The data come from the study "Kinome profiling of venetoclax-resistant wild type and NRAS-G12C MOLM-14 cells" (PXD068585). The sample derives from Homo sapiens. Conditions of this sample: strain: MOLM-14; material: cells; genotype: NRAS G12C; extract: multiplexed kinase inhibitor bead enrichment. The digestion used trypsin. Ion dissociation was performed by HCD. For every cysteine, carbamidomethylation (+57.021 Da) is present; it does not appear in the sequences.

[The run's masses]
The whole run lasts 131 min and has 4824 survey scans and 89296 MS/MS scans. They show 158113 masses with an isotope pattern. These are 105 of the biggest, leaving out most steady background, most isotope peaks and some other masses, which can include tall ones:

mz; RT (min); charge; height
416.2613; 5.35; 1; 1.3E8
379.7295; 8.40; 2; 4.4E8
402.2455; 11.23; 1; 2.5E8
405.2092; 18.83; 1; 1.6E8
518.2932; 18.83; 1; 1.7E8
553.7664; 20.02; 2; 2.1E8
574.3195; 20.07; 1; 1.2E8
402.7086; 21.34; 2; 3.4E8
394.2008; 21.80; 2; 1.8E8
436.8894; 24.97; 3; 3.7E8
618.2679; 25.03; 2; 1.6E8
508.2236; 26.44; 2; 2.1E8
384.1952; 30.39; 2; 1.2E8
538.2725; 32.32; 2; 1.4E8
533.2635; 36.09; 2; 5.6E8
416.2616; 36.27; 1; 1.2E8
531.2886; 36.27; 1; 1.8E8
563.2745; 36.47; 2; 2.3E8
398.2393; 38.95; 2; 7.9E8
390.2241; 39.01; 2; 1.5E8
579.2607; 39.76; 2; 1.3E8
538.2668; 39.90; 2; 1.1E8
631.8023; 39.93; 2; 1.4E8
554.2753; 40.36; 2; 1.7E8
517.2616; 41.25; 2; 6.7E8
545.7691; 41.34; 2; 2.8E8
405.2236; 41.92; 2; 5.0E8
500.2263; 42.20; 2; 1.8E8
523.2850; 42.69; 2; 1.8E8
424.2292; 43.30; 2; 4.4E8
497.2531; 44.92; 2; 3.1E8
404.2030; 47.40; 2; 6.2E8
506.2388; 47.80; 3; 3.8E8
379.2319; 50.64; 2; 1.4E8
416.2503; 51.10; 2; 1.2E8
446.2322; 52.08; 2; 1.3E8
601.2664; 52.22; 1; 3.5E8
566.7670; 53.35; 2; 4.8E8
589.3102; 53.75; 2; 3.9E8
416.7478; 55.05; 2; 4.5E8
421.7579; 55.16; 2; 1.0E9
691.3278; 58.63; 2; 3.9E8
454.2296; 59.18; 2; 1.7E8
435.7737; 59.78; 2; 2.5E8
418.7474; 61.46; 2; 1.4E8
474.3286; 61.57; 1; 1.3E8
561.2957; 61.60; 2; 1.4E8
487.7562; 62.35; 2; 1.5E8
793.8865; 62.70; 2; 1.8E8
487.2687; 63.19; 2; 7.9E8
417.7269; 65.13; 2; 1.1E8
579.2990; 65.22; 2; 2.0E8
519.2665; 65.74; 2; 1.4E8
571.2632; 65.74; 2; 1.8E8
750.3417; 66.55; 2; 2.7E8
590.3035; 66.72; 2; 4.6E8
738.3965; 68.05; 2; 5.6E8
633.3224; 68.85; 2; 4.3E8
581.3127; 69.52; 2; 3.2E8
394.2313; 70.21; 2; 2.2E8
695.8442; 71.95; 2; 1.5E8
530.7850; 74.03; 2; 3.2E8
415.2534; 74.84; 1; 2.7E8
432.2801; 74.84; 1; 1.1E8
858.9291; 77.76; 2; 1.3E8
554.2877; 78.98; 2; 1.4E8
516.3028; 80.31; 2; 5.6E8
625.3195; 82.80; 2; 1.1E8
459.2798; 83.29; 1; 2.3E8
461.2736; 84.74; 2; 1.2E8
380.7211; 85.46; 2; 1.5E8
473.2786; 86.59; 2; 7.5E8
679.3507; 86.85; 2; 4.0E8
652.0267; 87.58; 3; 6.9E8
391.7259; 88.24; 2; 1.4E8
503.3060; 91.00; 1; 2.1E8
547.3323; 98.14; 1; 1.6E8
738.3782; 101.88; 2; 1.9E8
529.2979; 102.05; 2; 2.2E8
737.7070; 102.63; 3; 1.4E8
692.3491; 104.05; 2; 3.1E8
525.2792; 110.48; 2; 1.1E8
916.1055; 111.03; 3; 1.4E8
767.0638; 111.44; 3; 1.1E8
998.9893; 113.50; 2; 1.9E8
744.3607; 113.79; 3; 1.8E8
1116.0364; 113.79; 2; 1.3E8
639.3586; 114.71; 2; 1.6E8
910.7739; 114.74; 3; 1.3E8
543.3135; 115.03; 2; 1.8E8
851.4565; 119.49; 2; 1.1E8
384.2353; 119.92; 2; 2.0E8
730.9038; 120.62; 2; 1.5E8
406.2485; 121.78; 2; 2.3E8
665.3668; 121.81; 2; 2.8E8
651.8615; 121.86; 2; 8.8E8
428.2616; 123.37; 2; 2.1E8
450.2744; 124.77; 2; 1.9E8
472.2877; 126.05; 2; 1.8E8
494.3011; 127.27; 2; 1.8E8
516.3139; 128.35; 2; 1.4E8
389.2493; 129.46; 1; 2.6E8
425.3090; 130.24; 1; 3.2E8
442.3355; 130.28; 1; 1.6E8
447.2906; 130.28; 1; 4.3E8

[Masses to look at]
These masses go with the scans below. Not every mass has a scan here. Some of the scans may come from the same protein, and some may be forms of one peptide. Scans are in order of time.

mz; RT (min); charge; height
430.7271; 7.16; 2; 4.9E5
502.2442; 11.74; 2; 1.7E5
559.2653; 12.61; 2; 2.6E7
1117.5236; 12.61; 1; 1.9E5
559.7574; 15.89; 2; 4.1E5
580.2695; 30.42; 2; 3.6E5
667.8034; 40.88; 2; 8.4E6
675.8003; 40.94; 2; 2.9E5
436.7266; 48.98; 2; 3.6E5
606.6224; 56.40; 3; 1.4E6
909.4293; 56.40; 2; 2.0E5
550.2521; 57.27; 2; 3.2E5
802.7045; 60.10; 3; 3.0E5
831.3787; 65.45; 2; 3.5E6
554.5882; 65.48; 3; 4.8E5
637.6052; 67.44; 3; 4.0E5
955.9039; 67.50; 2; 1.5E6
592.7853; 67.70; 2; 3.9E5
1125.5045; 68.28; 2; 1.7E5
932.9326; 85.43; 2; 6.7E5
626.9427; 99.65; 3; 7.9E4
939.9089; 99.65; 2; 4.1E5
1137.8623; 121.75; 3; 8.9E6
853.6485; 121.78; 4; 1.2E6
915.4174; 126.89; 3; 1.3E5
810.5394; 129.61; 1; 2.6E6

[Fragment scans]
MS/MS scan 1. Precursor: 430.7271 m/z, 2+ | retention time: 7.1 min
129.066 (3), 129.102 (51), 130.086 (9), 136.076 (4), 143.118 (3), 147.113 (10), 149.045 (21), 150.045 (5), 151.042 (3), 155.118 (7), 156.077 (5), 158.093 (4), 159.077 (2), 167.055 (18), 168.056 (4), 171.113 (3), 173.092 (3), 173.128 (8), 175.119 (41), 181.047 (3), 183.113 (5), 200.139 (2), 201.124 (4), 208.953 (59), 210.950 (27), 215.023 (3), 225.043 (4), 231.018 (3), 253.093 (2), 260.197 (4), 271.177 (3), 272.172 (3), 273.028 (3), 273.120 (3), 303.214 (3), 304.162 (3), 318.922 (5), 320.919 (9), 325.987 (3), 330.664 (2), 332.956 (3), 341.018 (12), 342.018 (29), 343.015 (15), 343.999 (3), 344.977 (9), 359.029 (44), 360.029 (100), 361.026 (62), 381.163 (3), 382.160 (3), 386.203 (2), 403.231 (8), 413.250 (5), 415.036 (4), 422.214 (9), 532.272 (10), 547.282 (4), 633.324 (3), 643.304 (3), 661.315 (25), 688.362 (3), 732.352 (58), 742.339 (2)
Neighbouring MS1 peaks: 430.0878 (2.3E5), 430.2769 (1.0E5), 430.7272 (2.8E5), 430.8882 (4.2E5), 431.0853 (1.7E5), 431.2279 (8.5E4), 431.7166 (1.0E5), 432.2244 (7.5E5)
Interpreted peaks: 158.09 y1-NH3; 175.12 y1; 183.11 b2-NH3; 200.14 b2; 273.12 y2-NH3; 386.20 y3-NH3; 403.23 y3; 422.21 precursor-NH3^2+; 532.27 y4; 643.30 y5-H2O; 661.32 y5; 732.35 y6
Best candidate: KAEELDR [98%]

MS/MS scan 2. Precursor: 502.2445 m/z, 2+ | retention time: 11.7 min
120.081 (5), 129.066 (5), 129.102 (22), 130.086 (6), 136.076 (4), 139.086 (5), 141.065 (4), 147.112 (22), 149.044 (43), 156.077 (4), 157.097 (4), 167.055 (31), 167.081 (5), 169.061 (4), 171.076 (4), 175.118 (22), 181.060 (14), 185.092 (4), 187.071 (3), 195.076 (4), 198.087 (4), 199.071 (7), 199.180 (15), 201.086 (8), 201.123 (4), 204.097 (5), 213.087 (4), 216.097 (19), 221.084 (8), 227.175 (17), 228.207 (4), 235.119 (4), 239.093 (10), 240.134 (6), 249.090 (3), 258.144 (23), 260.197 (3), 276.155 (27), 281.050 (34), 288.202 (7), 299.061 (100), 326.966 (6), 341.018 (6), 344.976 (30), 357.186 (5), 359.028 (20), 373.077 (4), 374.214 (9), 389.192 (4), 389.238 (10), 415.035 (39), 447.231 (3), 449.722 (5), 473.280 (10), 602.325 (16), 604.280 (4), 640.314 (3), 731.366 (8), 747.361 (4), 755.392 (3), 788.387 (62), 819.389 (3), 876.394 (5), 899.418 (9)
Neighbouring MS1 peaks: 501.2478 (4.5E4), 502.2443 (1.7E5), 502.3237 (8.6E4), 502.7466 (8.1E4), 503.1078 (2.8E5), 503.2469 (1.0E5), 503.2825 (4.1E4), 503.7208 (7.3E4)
Interpreted peaks: 175.12 y1; 198.09 b2-H2O; 199.07 b2-NH3; 216.10 b2; 357.19 y3-NH3; 374.21 y3; 449.72 y8-H2O^2+; 473.28 y4; 602.33 y5; 731.37 y6; 788.39 y7; 899.42 y8-NH3
Best candidate: SQGEEVAQR [99%]

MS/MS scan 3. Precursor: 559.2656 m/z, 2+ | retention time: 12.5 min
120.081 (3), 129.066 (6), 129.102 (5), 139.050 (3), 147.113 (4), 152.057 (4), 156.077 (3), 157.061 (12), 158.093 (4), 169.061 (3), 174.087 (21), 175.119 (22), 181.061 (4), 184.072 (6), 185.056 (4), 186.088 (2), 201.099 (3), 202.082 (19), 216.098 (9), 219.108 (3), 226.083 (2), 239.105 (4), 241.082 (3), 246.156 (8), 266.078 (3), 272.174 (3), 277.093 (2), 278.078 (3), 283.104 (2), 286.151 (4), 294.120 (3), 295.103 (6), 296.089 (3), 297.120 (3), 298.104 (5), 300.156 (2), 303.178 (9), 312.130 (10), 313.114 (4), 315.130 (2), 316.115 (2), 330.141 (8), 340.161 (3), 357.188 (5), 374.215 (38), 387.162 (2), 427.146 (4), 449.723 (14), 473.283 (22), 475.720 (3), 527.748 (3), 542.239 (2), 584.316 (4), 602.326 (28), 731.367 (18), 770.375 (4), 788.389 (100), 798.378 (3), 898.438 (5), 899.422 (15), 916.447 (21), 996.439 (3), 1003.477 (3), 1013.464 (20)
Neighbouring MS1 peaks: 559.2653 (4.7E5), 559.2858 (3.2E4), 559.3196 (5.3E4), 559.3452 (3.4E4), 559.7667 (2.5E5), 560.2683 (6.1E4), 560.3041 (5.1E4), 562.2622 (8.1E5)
Relative to scan 2, the neutral mass is about 114.04 Da heavier. Shared peaks include scan 2's y1, y3, y4, y5, y6 and y7. Moved by the same mass: scan 2's b2 to 330.14 (b3 here).
Interpreted peaks: 158.09 y1-NH3; 174.09 a2; 175.12 y1; 184.07 b2-H2O; 185.06 b2-NH3; 186.09 int QG; 202.08 b2; 216.10 int SQ; 286.15 y2-NH3; 297.12 int QGE-H2O; 298.10 int GEE-H2O; 300.16 int EVA; 303.18 y2; 312.13 b3-H2O; 313.11 b3-NH3; 315.13 int QGE; 316.12 int GEE; 330.14 b3; 357.19 y3-NH3; 374.22 y3; 387.16 b4; 449.72 y8-H2O^2+; 473.28 y4; 584.32 y5-H2O; 602.33 y5; 731.37 y6; 770.38 y7-H2O; 788.39 y7; 898.44 y8-H2O; 899.42 y8-NH3; 916.45 y8; 1003.48 y9
Best candidate: NSQGEEVAQR [99%]

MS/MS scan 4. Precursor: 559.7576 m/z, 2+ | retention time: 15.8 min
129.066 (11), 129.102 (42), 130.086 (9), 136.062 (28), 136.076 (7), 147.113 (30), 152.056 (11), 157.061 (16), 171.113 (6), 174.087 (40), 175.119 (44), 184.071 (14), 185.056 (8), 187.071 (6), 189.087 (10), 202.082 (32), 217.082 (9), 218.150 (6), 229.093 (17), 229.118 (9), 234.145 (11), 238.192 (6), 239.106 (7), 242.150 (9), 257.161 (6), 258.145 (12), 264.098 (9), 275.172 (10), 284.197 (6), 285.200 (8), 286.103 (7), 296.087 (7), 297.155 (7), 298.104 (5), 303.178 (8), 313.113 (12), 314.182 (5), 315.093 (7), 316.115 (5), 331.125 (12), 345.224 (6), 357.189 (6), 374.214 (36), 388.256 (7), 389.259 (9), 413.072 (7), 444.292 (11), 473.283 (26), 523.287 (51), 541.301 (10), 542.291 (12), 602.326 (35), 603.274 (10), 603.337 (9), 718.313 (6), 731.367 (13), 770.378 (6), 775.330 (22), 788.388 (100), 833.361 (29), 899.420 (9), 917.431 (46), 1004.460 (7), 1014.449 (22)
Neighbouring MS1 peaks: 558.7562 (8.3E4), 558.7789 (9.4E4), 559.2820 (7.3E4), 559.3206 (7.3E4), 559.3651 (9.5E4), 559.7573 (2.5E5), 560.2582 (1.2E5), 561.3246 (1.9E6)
Relative to scan 3, the neutral mass is about 0.98 Da heavier. The peaks in common include scan 3's b2, y1, y2, y3, y4, y5, y6 and y7. Moved by the same mass: scan 3's b3 to 331.13, y8 to 917.43, y9 to 1004.46.
Interpreted peaks: 171.11 int VA; 174.09 a2; 175.12 y1; 184.07 b2-H2O; 185.06 b2-NH3; 187.07 int Q(+0.98)G; 189.09 int SQ(+0.98)-CO; 202.08 b2; 217.08 int SQ(+0.98); 229.12 int EV; 298.10 int Q(+0.98)GE-H2O; 303.18 y2; 313.11 b3-H2O; 316.12 int Q(+0.98)GE; 331.13 b3; 357.19 y3-NH3; 374.21 y3; 473.28 y4; 602.33 y5; 731.37 y6; 770.38 y7-H2O; 788.39 y7; 899.42 y8-H2O; 917.43 y8; 1004.46 y9
Best candidate: NSQ(+0.98)GEEVAQR [99%]

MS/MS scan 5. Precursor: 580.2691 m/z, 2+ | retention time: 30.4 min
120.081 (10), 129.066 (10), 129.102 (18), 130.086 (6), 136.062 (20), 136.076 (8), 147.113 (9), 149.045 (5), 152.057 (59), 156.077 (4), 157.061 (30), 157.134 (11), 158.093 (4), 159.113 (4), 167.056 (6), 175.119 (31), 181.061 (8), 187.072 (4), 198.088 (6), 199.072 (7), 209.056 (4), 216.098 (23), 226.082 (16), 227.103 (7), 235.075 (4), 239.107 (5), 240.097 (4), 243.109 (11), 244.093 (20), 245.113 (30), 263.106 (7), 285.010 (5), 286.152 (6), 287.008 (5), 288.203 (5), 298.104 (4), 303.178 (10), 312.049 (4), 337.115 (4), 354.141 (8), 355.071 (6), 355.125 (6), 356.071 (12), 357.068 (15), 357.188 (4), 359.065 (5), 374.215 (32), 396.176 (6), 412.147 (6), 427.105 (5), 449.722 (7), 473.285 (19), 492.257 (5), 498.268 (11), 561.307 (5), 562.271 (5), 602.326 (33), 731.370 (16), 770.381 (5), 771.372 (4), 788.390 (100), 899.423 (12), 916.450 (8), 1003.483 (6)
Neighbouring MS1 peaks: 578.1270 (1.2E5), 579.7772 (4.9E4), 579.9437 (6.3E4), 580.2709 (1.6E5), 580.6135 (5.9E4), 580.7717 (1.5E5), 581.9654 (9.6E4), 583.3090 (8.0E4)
Compared with scan 3, the neutral mass is about 42.01 Da heavier. Recurring here: scan 3's y2, y3, y4, y5, y6, y7, y8 and y9. Moved by the same mass: that scan's b2 to 244.09.
Interpreted peaks: 129.07 a1; 157.06 b1; 158.09 y1-NH3; 175.12 y1; 187.07 int GE; 216.10 a2; 226.08 b2-H2O; 244.09 b2; 286.15 y2-NH3; 303.18 y2; 354.14 b3-H2O; 355.13 b3-NH3; 357.19 y3-NH3; 374.22 y3; 412.15 b4-NH3; 449.72 y8-H2O^2+; 473.29 y4; 602.33 y5; 731.37 y6; 770.38 y7-H2O; 788.39 y7; 899.42 y8-NH3; 916.45 y8; 1003.48 y9
Best candidate: (+42.01)-NSQGEEVAQR [90%]

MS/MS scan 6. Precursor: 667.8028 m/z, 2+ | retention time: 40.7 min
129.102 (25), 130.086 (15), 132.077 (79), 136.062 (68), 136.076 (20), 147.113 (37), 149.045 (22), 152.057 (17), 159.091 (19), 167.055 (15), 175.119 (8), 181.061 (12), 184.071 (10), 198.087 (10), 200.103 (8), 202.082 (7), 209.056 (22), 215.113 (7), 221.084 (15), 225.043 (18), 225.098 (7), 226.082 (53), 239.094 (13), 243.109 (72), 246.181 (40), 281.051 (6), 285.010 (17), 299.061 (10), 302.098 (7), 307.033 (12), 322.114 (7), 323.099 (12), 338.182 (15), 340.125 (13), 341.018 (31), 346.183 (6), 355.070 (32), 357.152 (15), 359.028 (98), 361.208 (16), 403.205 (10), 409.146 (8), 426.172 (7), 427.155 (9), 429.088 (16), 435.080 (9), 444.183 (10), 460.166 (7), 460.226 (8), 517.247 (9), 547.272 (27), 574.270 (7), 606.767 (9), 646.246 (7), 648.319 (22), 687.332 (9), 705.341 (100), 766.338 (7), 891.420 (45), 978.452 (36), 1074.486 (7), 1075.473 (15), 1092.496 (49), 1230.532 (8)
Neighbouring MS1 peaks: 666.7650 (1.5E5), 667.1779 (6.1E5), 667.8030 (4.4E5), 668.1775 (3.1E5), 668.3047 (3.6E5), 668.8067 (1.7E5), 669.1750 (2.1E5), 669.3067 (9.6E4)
Interpreted peaks: 129.10 y1-H2O; 130.09 y1-NH3; 147.11 y1; 159.09 imm W; 184.07 int NS-H2O; 202.08 int NS; 215.11 a2; 225.10 b2-H2O; 226.08 b2-NH3; 243.11 b2; 246.18 y2; 302.10 int GED; 340.13 b3-NH3; 357.15 b3; 361.21 y3; 426.17 b4-H2O; 427.16 b4-NH3; 444.18 b4; 547.27 y5; 648.32 y6; 687.33 y7-H2O; 705.34 y7; 891.42 y8; 978.45 y9; 1074.49 y10-H2O; 1075.47 y10-NH3; 1092.50 y10
Best candidate: NQNSWGTGEDVK [99%]

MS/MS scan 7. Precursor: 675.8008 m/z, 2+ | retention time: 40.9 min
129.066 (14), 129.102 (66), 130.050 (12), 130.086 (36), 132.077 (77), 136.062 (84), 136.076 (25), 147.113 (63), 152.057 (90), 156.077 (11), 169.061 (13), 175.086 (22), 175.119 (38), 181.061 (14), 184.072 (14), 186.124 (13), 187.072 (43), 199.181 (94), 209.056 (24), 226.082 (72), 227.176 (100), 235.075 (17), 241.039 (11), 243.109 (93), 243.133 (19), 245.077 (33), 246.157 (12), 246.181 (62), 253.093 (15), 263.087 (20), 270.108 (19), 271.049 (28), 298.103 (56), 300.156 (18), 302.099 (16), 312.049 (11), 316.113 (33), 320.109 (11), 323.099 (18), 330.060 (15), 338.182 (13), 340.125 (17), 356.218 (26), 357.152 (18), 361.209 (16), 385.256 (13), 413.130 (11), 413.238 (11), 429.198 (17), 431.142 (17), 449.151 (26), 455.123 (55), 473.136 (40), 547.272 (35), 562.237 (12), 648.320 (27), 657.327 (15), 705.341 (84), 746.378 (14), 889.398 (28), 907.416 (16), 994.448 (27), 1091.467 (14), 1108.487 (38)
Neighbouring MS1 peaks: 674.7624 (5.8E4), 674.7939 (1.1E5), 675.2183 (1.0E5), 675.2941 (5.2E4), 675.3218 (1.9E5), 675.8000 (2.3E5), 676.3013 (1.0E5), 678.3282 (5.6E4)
Compared with scan 6, the neutral mass is about 16.00 Da heavier. Shared peaks include that scan's b2, b3, y1, y2, y3, y5, y6 and y7. Shifted by that mass: scan 6's y8 to 907.42, y9 to 994.45, y10 to 1108.49.
Interpreted peaks: 129.10 y1-H2O; 130.09 y1-NH3; 147.11 y1; 226.08 b2-NH3; 243.11 b2; 246.18 y2; 302.10 int GED; 340.13 b3-NH3; 357.15 b3; 361.21 y3; 547.27 y5; 648.32 y6; 705.34 y7; 889.40 y8-H2O; 907.42 y8; 994.45 y9; 1091.47 y10-NH3; 1108.49 y10
Best candidate: NQNSW(+15.99)GTGEDVK [90%]

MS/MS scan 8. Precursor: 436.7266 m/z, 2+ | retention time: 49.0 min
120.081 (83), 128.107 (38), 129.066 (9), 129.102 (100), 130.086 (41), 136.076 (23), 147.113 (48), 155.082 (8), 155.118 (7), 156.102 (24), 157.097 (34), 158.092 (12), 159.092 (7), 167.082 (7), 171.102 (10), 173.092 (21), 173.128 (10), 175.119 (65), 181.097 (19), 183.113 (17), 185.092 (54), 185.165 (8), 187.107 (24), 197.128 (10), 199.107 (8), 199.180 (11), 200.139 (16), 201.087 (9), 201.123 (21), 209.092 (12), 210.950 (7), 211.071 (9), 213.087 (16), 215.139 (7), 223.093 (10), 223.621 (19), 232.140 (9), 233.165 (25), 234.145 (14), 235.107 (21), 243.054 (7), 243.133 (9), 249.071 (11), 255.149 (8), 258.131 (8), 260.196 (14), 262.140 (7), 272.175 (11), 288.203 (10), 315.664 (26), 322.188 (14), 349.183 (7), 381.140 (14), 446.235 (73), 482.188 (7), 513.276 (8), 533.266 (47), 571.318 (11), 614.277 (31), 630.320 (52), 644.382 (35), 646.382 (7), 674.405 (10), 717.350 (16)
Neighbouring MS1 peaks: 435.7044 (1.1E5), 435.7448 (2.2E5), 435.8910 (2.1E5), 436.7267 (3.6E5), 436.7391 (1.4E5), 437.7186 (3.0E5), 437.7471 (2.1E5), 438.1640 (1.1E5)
Interpreted peaks: 128.11 a1; 156.10 b1; 158.09 y1-NH3; 175.12 y1; 215.14 a2; 223.62 y4^2+; 243.13 b2; 258.13 y5-H2O^2+; 315.66 y6^2+; 349.18 y3; 446.24 y4; 533.27 y5; 630.32 y6; 717.35 y7
Best candidate: (+42.01)-LSPSPSSR [90%]

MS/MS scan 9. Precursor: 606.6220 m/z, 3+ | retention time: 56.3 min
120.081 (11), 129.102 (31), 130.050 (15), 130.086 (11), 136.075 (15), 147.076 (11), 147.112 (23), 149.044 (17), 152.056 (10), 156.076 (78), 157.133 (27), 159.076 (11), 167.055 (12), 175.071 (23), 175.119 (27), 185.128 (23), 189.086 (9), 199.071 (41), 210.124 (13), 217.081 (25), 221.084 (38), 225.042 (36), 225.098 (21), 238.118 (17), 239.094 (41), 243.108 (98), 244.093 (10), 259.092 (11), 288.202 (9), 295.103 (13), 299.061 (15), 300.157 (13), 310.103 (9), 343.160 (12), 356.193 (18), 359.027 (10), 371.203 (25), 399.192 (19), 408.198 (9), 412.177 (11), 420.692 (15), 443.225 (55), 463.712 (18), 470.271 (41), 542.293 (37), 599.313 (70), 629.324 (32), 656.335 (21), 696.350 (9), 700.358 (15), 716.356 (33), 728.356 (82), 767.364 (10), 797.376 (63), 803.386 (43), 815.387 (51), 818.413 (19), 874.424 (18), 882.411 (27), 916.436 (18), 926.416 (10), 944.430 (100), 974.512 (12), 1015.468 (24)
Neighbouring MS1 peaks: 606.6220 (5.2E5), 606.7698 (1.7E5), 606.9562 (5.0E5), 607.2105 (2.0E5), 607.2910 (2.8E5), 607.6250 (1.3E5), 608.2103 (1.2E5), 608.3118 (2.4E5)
Interpreted peaks: 120.08 b2-NH3^2+; 147.08 int SS-CO; 156.08 y1; 159.08 int AS; 175.07 int SS; 189.09 int ES-CO; 199.07 int ES-H2O; 217.08 int ES; 225.10 y2-H2O; 243.11 y2; 259.09 int EE; 300.16 b5^2+; 356.19 y3; 371.20 b3; 399.19 b7-H2O^2+; 408.20 b7^2+; 443.23 y4; 463.71 b8-H2O^2+; 470.27 b4; 542.29 y5; 599.31 b5; 629.32 y6; 700.36 a6; 716.36 y7; 728.36 b6; 797.38 b7-H2O; 803.39 y8; 815.39 b7; 874.42 y9; 916.44 a8; 926.42 b8-H2O; 944.43 b8; 1015.47 b9
Best candidate: RVDVEESEASSSVSISH [99%]

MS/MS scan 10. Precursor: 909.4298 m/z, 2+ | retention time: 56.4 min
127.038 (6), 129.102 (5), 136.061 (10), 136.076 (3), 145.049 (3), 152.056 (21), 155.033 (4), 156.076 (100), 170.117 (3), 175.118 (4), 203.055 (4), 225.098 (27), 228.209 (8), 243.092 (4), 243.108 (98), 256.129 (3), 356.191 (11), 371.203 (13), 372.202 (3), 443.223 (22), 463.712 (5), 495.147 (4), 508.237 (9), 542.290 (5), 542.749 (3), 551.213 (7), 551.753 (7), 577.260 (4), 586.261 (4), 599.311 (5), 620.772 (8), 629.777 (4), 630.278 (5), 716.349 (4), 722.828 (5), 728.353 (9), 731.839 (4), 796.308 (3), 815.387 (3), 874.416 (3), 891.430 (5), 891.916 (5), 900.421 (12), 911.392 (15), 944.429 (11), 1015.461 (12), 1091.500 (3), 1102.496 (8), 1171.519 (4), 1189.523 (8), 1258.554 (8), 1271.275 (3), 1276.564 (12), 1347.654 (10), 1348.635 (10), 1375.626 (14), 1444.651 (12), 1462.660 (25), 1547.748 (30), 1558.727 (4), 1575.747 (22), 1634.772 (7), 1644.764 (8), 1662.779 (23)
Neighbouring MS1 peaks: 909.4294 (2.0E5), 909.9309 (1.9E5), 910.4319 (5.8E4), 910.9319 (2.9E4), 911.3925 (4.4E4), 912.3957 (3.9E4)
Same neutral mass as scan 9, at another charge and at about the same time. Shared peaks include scan 9's b9, y1, y2, y3, y4, y5, y7 and y9.
Interpreted peaks: 156.08 y1; 225.10 y2-H2O; 243.11 y2; 356.19 y3; 371.20 b3; 443.22 y4; 463.71 b8-H2O^2+; 508.24 b9^2+; 542.29 y5; 542.75 b10-H2O^2+; 551.75 b10^2+; 586.26 b11-H2O^2+; 599.31 b5; 629.78 b12-H2O^2+; 630.28 b12-NH3^2+; 716.35 y7; 722.83 b14-H2O^2+; 728.35 b6; 731.84 b14^2+; 815.39 b7; 874.42 y9; 900.42 precursor-H2O^2+; 944.43 b8; 1015.46 b9; 1102.50 b10; 1171.52 b11-H2O; 1189.52 b11; 1258.55 b12-H2O; 1276.56 b12; 1375.63 b13; 1444.65 b14-H2O; 1462.66 b14; 1547.75 a15; 1558.73 b15-NH3; 1575.75 b15; 1634.77 a16; 1644.76 b16-H2O; 1662.78 b16
Best candidate: RVDVEESEASSSVSISH [99%]

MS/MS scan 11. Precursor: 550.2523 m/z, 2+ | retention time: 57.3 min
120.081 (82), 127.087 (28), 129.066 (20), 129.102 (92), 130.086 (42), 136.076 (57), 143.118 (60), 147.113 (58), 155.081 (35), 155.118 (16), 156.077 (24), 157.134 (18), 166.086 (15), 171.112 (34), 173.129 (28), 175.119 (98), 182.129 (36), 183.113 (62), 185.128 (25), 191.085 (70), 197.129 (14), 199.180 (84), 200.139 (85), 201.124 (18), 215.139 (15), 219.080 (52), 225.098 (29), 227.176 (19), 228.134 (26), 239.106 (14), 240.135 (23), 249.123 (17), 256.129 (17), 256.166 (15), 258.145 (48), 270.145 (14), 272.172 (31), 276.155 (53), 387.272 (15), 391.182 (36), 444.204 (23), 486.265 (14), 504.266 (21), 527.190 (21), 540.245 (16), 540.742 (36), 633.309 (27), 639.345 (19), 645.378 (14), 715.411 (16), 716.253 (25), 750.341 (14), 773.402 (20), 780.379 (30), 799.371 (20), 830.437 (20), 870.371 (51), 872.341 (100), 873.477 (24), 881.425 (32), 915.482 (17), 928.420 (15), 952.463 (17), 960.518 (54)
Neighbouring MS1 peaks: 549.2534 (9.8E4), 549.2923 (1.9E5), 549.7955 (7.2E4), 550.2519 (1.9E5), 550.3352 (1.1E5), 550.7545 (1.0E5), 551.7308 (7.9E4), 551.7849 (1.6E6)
Interpreted peaks: 120.08 imm F; 129.10 y1-H2O; 130.09 y1-NH3; 147.11 y1; 155.08 b2-CH4SO; 191.09 a2; 219.08 b2; 256.13 b3-CH4SO; 258.15 y2-H2O; 276.16 y2; 391.18 y3; 504.27 y4; 633.31 y5; 780.38 y6; 881.43 y7; 952.46 y8
Best candidate: M(+15.99)ATFEIDEK [99%]

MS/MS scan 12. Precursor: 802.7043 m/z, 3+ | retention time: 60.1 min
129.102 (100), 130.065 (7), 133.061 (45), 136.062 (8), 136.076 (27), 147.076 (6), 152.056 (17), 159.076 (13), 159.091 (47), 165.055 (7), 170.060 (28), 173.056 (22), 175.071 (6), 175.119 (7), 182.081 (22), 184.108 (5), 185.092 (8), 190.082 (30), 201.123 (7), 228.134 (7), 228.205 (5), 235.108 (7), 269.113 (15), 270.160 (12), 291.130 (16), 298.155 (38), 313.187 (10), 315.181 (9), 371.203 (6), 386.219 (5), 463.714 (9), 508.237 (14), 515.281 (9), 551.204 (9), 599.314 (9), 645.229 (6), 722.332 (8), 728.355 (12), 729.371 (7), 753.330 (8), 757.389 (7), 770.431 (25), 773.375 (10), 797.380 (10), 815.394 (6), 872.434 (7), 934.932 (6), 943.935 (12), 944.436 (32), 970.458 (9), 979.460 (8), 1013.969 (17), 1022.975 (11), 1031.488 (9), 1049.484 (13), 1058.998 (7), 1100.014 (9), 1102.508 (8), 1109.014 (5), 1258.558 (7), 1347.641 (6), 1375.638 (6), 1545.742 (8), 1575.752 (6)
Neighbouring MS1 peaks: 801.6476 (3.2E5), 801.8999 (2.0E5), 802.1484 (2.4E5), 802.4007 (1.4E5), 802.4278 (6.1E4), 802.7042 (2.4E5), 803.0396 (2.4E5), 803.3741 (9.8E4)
Relative to scan 10, the neutral mass is about 588.25 Da heavier. Shared peaks include that scan's b5, b6, b7, b8, b9^2+, b10, b13 and b15. Moved by the same mass: that scan's y4 to 1031.49 (y11 here).
Interpreted peaks: 133.06 y1; 173.06 y2-NH3; 190.08 y2; 291.13 y3; 371.20 b3; 463.71 b8-H2O^2+; 508.24 b9^2+; 599.31 b5; 728.36 b6; 797.38 b7-H2O; 815.39 b7; 934.93 b18-H2O^2+; 943.94 b18^2+; 944.44 b8; 970.46 b19-H2O^2+; 979.46 b19^2+; 1013.97 b20-H2O^2+; 1022.98 b20^2+; 1031.49 y11; 1049.48 b21-H2O^2+; 1100.01 b22-H2O^2+; 1102.51 b10; 1109.01 b22^2+; 1258.56 b12-H2O; 1347.64 a13; 1375.64 b13; 1575.75 b15
Best candidate: RVDVEESEASSSVSISHSASATGN [99%]

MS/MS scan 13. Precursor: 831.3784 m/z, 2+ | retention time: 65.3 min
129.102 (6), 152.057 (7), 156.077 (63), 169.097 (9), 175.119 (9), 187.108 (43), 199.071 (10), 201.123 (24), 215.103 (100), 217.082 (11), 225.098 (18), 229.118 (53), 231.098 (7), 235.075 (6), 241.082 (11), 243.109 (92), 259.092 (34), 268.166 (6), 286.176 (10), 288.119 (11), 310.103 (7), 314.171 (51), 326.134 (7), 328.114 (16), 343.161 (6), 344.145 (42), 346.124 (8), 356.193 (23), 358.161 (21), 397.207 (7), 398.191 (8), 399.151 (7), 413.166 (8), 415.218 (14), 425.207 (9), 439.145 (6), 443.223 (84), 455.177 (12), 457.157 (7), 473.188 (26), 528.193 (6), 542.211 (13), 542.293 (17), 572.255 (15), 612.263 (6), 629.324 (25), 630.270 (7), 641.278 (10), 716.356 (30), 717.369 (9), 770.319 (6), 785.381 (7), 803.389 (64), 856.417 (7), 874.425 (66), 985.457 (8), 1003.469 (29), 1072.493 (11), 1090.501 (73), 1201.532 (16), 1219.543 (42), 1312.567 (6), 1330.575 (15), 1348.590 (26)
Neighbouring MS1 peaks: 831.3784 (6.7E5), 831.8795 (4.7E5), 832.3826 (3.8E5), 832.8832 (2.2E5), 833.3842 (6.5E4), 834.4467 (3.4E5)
Relative to scan 9, this peptide measures about 156.10 Da lighter. The peaks in common include scan 9's y2, y3, y4, y5, y6, y7, y8 and y9. Moved by the same mass: that scan's b3 to 215.10 (b2 here), b4 to 314.17 (b3 here), b6 to 572.26 (b5 here).
Interpreted peaks: 156.08 y1; 187.11 a2; 199.07 int ES-H2O; 201.12 int SI; 215.10 b2; 217.08 int ES; 225.10 y2-H2O; 229.12 int VE; 231.10 int EE-CO; 241.08 int EE-H2O; 243.11 y2; 259.09 int EE; 286.18 a3; 288.12 int SEA; 314.17 b3; 326.13 int DVE-H2O; 328.11 int EES-H2O; 344.15 int DVE; 346.12 int EES; 356.19 y3; 358.16 int VEE; 425.21 b4-H2O; 443.22 y4; 473.19 int DVEE; 542.29 y5; 572.26 b5; 629.32 y6; 641.28 b6-H2O; 716.36 y7; 770.32 b7-H2O; 785.38 y8-H2O; 803.39 y8; 856.42 y9-H2O; 874.43 y9; 985.46 y10-H2O; 1003.47 y10; 1072.49 y11-H2O; 1090.50 y11; 1201.53 b12-H2O; 1330.58 y13-H2O; 1348.59 y13
Best candidate: VDVEESEASSSVSISH [99%]

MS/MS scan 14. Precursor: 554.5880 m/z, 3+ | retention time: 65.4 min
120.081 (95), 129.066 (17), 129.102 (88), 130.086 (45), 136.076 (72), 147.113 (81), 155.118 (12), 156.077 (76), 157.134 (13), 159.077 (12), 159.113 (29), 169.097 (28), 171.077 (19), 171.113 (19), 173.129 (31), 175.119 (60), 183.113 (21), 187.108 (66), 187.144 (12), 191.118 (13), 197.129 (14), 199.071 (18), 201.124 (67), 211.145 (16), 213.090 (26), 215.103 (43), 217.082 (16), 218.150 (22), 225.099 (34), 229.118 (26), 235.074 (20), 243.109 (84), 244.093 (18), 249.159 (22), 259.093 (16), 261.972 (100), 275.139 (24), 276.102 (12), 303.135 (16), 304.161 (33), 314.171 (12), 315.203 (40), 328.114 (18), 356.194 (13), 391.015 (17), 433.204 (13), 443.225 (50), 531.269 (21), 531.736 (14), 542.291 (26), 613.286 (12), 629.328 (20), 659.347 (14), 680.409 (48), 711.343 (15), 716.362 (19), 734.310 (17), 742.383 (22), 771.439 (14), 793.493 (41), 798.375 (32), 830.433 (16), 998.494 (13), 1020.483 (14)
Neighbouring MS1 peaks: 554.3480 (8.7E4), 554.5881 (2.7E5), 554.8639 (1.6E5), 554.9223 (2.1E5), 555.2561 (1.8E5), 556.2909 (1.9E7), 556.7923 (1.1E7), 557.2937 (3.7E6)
Same neutral mass as scan 13, at another charge and at about the same time. Recurring here: scan 13's b3, y1, y2, y3, y4, y5, y6 and y7.
Interpreted peaks: 156.08 y1; 187.11 a2; 215.10 b2; 225.10 y2-H2O; 243.11 y2; 314.17 b3; 356.19 y3; 443.23 y4; 542.29 y5; 629.33 y6; 716.36 y7
Best candidate: VDVEESEASSSVSISH [99%]

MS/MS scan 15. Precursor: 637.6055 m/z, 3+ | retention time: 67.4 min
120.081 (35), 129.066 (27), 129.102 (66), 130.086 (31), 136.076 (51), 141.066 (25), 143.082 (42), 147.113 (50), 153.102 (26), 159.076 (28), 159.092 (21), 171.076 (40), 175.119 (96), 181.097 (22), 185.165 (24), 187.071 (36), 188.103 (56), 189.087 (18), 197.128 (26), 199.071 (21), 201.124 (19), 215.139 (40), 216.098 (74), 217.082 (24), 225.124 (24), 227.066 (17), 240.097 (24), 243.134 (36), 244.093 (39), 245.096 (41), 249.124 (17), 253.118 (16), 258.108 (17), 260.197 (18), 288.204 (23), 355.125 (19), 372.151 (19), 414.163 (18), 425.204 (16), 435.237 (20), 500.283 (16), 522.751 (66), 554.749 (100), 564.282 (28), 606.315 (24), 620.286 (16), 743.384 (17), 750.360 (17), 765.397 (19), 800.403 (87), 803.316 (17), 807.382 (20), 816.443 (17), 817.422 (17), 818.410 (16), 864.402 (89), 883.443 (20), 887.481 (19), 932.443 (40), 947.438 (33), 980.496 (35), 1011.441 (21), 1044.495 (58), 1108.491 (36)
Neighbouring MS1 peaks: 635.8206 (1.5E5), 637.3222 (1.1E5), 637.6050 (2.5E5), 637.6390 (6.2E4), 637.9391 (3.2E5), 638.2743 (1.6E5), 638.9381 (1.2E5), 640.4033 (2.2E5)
Interpreted peaks: 159.09 imm W; 175.12 y1; 188.10 a2; 199.07 b2-NH3; 216.10 b2; 288.20 y2; 372.15 int QDQ; 414.16 b4-H2O; 435.24 y3; 500.28 y4-CH4SO; 522.75 y9-CH4SO^2+; 554.75 y9^2+; 564.28 y4; 743.38 y6-CH4SO; 750.36 y5; 800.40 y7-CH4SO; 803.32 b7; 807.38 y6; 864.40 y7; 947.44 y8-CH4SO; 1011.44 y8; 1044.50 y9-CH4SO; 1108.49 y9
Best candidate: NTSEQDQPM(+15.99)GGWEM(+15.99)IR [99%]

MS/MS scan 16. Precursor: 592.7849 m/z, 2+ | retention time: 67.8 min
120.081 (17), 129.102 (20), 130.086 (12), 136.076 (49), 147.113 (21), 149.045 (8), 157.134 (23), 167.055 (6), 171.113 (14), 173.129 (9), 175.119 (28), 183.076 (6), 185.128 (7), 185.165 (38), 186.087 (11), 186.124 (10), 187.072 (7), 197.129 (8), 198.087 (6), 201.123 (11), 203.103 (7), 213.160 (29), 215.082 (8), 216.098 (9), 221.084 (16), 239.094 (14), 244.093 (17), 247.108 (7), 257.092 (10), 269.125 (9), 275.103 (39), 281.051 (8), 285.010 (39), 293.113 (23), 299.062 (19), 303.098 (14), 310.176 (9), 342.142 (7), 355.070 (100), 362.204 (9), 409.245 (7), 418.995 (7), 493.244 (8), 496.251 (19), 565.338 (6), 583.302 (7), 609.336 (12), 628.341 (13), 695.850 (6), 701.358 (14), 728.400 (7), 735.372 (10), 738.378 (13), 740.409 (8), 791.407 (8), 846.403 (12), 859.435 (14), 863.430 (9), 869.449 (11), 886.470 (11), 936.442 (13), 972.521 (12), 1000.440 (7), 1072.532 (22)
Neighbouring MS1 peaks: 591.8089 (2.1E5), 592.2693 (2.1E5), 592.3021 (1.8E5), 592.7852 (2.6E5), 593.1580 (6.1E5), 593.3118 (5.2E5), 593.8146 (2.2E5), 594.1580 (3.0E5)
Interpreted peaks: 136.08 imm Y; 157.13 a2; 175.12 y1; 185.13 b2; 496.25 y4; 609.34 y5; 738.38 y6; 936.44 y8-CH4SO; 1000.44 y8
Best candidate: ALDM(+15.99)EISAYR [80%]; or another sequence or form [20%]

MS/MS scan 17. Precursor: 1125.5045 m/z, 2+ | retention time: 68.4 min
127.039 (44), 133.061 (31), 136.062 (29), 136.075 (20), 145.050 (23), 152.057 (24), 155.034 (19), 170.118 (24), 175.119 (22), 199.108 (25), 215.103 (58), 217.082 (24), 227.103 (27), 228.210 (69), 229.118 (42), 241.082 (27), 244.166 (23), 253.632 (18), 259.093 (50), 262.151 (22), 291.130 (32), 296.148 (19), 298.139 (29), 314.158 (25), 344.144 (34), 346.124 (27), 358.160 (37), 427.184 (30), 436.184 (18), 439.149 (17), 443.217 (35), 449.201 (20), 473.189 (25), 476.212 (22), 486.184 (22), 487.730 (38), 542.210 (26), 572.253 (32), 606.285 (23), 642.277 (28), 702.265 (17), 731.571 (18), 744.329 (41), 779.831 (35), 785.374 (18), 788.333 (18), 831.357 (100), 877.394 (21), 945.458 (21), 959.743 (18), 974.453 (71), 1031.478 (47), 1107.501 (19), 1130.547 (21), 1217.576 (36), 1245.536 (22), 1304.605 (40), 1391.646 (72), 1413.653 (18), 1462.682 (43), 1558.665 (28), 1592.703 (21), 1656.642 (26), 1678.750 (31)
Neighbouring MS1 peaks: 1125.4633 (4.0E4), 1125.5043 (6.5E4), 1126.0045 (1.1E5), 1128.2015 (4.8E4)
Relative to scan 12, this peptide measures about 156.10 Da lighter. The peaks in common include scan 12's y1, y3 and y11. Shifted by that mass: scan 12's b3 to 215.10 (b2 here), b5 to 443.22 (b4 here), b6 to 572.25 (b5 here), b8 to 788.33 (b7 here).
Interpreted peaks: 133.06 y1; 215.10 b2; 291.13 y3; 344.14 int DVE; 346.12 int EES; 358.16 int VEE; 443.22 b4; 449.20 y5; 473.19 int DVEE; 572.25 b5; 744.33 y8; 788.33 b7; 831.36 y9; 1031.48 y11; 1130.55 y12; 1217.58 y13; 1304.61 y14; 1391.65 y15; 1462.68 y16; 1678.75 y18
Best candidate: VDVEESEASSSVSISHSASATGN [98%]

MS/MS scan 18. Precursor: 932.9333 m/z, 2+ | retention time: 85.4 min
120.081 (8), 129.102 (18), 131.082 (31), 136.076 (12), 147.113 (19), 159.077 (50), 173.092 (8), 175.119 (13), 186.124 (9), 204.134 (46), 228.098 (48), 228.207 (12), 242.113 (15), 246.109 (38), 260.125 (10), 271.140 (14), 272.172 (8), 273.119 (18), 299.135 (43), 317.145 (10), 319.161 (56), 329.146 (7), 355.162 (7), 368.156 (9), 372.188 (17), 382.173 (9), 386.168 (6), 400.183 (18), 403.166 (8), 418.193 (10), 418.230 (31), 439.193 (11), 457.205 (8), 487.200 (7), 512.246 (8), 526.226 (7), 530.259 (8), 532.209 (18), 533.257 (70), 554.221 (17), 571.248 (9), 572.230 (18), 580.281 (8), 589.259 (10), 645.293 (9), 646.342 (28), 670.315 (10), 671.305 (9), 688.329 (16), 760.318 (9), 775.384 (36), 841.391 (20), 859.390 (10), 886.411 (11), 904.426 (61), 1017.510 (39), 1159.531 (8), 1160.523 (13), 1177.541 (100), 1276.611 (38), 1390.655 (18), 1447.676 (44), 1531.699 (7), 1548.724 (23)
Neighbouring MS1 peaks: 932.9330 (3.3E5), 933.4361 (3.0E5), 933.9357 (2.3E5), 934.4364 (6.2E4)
Interpreted peaks: 129.10 y1-H2O; 131.08 a2; 147.11 y1; 159.08 b2; 173.09 int AT; 186.12 y2-H2O; 204.13 y2; 228.10 b3-H2O; 242.11 int SAT-H2O; 246.11 b3; 260.13 int SAT; 271.14 int GNV; 273.12 int TGN; 299.14 b4-H2O; 317.15 b4; 319.16 y3; 372.19 int TGNV; 400.18 b5-H2O; 403.17 int CIE; 418.19 b5; 418.23 y4; 457.21 b6-H2O; 487.20 int EEID; 532.21 int CIEE; 533.26 y5; 571.25 b7-H2O; 572.23 b7-NH3; 589.26 b7; 646.34 y6; 670.32 b8-H2O; 671.31 b8-NH3; 688.33 b8; 775.38 y7; 886.41 y8-H2O; 904.43 y8; 1017.51 y9; 1159.53 y10-H2O; 1160.52 y10-NH3; 1177.54 y10; 1276.61 y11; 1390.66 y12; 1447.68 y13; 1531.70 y14-NH3; 1548.72 y14
Best candidate: SASATGNVCIEEIDVDGK [99%]

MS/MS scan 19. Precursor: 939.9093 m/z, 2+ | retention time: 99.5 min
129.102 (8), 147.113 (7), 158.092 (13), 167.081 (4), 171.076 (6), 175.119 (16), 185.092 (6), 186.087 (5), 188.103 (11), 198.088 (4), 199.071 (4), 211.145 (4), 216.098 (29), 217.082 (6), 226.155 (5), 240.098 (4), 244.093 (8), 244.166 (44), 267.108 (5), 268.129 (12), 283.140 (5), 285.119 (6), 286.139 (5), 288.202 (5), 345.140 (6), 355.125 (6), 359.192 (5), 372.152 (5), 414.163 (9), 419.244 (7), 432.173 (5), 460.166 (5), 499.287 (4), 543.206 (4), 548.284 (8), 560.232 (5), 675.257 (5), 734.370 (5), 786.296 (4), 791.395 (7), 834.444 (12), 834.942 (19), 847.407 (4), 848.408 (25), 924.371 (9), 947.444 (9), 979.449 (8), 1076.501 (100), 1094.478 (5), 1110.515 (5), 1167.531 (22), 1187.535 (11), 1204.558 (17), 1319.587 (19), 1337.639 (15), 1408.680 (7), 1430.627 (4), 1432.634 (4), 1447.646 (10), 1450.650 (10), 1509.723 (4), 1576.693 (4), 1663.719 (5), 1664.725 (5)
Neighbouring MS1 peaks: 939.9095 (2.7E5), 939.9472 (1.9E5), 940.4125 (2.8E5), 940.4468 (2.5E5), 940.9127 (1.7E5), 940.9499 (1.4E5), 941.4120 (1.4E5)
Relative to scan 15, the neutral mass is about 31.99 Da lighter. The peaks in common include that scan's b2, y1 and y2. Shifted by that mass: that scan's y8 to 979.45, y9 to 1076.50.
Interpreted peaks: 158.09 y1-NH3; 175.12 y1; 188.10 a2; 198.09 b2-H2O; 199.07 b2-NH3; 216.10 b2; 217.08 int SE; 244.09 int QD; 285.12 b3-H2O; 288.20 y2; 345.14 int SEQ; 372.15 int QDQ; 414.16 b4-H2O; 419.24 y3; 432.17 b4; 460.17 int SEQD; 543.21 b5-NH3; 548.28 y4; 560.23 b5; 675.26 b6; 734.37 y5; 786.30 b7-NH3; 848.41 y7; 979.45 y8; 1076.50 y9; 1187.54 y10-NH3; 1204.56 y10; 1319.59 y11; 1430.63 y12-NH3; 1447.65 y12; 1576.69 y13; 1663.72 y14; 1664.73 y14 isotope
Best candidate: NTSEQDQPMGGWEMIR [99%]

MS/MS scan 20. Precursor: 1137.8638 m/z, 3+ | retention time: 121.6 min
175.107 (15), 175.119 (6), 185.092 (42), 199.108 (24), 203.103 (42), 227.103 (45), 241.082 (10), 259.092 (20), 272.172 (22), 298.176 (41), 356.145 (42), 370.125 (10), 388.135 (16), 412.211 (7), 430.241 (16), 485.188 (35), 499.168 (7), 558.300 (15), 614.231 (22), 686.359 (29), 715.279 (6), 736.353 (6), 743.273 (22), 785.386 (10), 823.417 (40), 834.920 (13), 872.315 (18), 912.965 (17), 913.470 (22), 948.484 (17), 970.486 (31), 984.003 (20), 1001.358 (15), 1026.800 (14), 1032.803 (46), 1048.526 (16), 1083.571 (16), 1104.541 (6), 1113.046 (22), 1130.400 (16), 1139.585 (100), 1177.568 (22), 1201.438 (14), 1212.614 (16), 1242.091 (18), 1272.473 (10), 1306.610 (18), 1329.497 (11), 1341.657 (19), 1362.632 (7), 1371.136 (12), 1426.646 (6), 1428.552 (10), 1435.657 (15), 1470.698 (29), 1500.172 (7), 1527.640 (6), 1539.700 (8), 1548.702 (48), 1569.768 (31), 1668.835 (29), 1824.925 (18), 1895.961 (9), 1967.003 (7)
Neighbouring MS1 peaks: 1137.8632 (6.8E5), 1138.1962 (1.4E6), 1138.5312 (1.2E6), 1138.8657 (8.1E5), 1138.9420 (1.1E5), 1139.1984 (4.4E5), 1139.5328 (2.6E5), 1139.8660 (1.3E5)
Interpreted peaks: 175.11 a2; 175.12 y1; 185.09 b2-H2O; 199.11 int TP; 203.10 b2; 227.10 int PE; 241.08 int EE-H2O; 259.09 int EE; 272.17 y2; 298.18 b3-H2O; 356.15 int PEE; 370.13 int EEE-H2O; 388.14 int EEE; 412.21 y7^2+; 430.24 y4; 485.19 int PEEE; 558.30 y5; 614.23 int PEEEE; 686.36 y6; 743.27 int PEEEEE; 785.39 y13^2+; 823.42 y7; 834.92 y14^2+; 912.97 y16^2+; 913.47 y16^2+ isotope; 948.48 y17^2+; 970.49 y8; 984.00 y18^2+; 1032.80 y27^3+; 1048.53 y19^2+; 1083.57 y9; 1104.54 y20-NH3^2+; 1113.05 y20^2+; 1177.57 y21^2+; 1212.61 y10; 1242.09 y22^2+; 1306.61 y23^2+; 1341.66 y11; 1371.14 y24^2+; 1426.65 y25-H2O^2+; 1435.66 y25^2+; 1470.70 y12; 1500.17 y26^2+; 1539.70 y27-H2O^2+; 1548.70 y27^2+; 1569.77 y13; 1668.84 y14; 1824.93 y16; 1895.96 y17; 1967.00 y18
Best candidate: TTIPEEEEEEEEAAGVVVEEELFHQQGTPR [99%]

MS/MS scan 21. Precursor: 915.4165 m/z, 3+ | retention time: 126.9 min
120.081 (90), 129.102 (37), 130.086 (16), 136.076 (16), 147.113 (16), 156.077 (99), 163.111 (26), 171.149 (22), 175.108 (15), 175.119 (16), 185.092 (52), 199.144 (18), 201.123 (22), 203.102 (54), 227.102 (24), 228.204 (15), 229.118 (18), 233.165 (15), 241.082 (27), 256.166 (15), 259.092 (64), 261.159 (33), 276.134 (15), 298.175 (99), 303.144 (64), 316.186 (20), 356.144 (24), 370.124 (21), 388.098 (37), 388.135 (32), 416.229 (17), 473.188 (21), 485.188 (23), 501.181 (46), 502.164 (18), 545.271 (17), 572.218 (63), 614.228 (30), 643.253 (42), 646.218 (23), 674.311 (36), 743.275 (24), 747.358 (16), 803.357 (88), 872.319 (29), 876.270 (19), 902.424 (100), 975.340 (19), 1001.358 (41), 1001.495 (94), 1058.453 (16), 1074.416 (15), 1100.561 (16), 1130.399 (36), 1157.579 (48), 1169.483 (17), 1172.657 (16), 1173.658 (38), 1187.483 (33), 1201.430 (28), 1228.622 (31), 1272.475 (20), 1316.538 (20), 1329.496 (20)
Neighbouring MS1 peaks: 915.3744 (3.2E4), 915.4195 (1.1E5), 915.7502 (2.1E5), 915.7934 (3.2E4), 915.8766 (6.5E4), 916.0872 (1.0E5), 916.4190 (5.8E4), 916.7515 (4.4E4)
Against scan 20, this peptide measures about 667.34 Da lighter. Recurring here: that scan's b2. Shifted by that mass: that scan's y7 to 156.08 (y1 here), y8 to 303.14 (y2 here), y9 to 416.23 (y3 here), y10 to 545.27 (y4 here), y11 to 674.31 (y5 here).
Interpreted peaks: 120.08 imm F; 156.08 y1; 171.15 int VV-CO; 175.11 a2; 185.09 b2-H2O; 199.14 int VV; 201.12 int VE-CO; 203.10 b2; 227.10 int PE; 229.12 int VE; 233.17 int LF-CO; 241.08 int EE-H2O; 256.17 int GVV; 259.09 int EE; 261.16 int LF; 298.18 b3-H2O; 303.14 y2; 316.19 b3; 356.14 int PEE; 370.12 int EEE-H2O; 388.14 int EEE; 416.23 y3; 485.19 int PEEE; 545.27 y4; 614.23 int PEEEE; 674.31 y5; 743.28 int PEEEEE; 803.36 y6; 902.42 y7; 1001.50 y8; 1058.45 b9; 1100.56 y9; 1157.58 y10; 1169.48 b10-H2O; 1187.48 b10; 1228.62 y11; 1316.54 b11
Best candidate: TTIPEEEEEEEEAAGVVVEEELFH [99%]

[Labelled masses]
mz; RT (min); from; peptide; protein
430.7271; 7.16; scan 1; KAEELDR; SCAMP3
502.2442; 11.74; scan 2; SQGEEVAQR; LMNB1
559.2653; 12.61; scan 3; NSQGEEVAQR; LMNB1
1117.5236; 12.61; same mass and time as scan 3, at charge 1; NSQGEEVAQR; LMNB1
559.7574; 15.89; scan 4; NSQ(+0.98)GEEVAQR; LMNB1
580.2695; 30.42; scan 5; (+42.01)-NSQGEEVAQR; LMNB1
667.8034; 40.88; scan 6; NQNSWGTGEDVK; LMNB1
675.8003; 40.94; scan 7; NQNSW(+15.99)GTGEDVK; LMNB1
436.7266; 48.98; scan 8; (+42.01)-LSPSPSSR; LMNB1 (or a close relative)
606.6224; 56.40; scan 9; RVDVEESEASSSVSISH; LMNB1
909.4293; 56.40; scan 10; RVDVEESEASSSVSISH; LMNB1
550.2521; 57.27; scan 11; M(+15.99)ATFEIDEK; IDE
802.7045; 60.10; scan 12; RVDVEESEASSSVSISHSASATGN; LMNB1
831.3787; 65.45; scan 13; VDVEESEASSSVSISH; LMNB1
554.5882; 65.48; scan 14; VDVEESEASSSVSISH; LMNB1
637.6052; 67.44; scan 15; NTSEQDQPM(+15.99)GGWEM(+15.99)IR; LMNB1
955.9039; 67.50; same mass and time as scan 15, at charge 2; NTSEQDQPM(+15.99)GGWEM(+15.99)IR; LMNB1
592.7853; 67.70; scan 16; ALDM(+15.99)EISAYR (uncertain); LMNB1, if the peptide is right
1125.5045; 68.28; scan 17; VDVEESEASSSVSISHSASATGN; LMNB1
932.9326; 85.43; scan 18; SASATGNVCIEEIDVDGK; LMNB1
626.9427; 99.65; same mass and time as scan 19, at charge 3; NTSEQDQPMGGWEMIR; LMNB1
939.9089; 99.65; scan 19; NTSEQDQPMGGWEMIR; LMNB1
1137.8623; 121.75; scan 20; TTIPEEEEEEEEAAGVVVEEELFHQQGTPR; LMNB1
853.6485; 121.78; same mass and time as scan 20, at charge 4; TTIPEEEEEEEEAAGVVVEEELFHQQGTPR; LMNB1
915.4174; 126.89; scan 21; TTIPEEEEEEEEAAGVVVEEELFH; LMNB1
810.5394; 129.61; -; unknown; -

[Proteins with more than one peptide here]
- Scans 2, 3, 4, 5, 6, 7, 8, 9, 10, 12, 13, 14, 15, 17, 18, 19, 20 and 21: 12 peptides of Lamin-B1 (LMNB1, P20700). These scans cover residues 390-397, 418-452, 458-473, 517-528, 533-542 and 548-577 of its 586 residues. 1 of the peptides could also come from a close relative. Scan 16 may belong here too.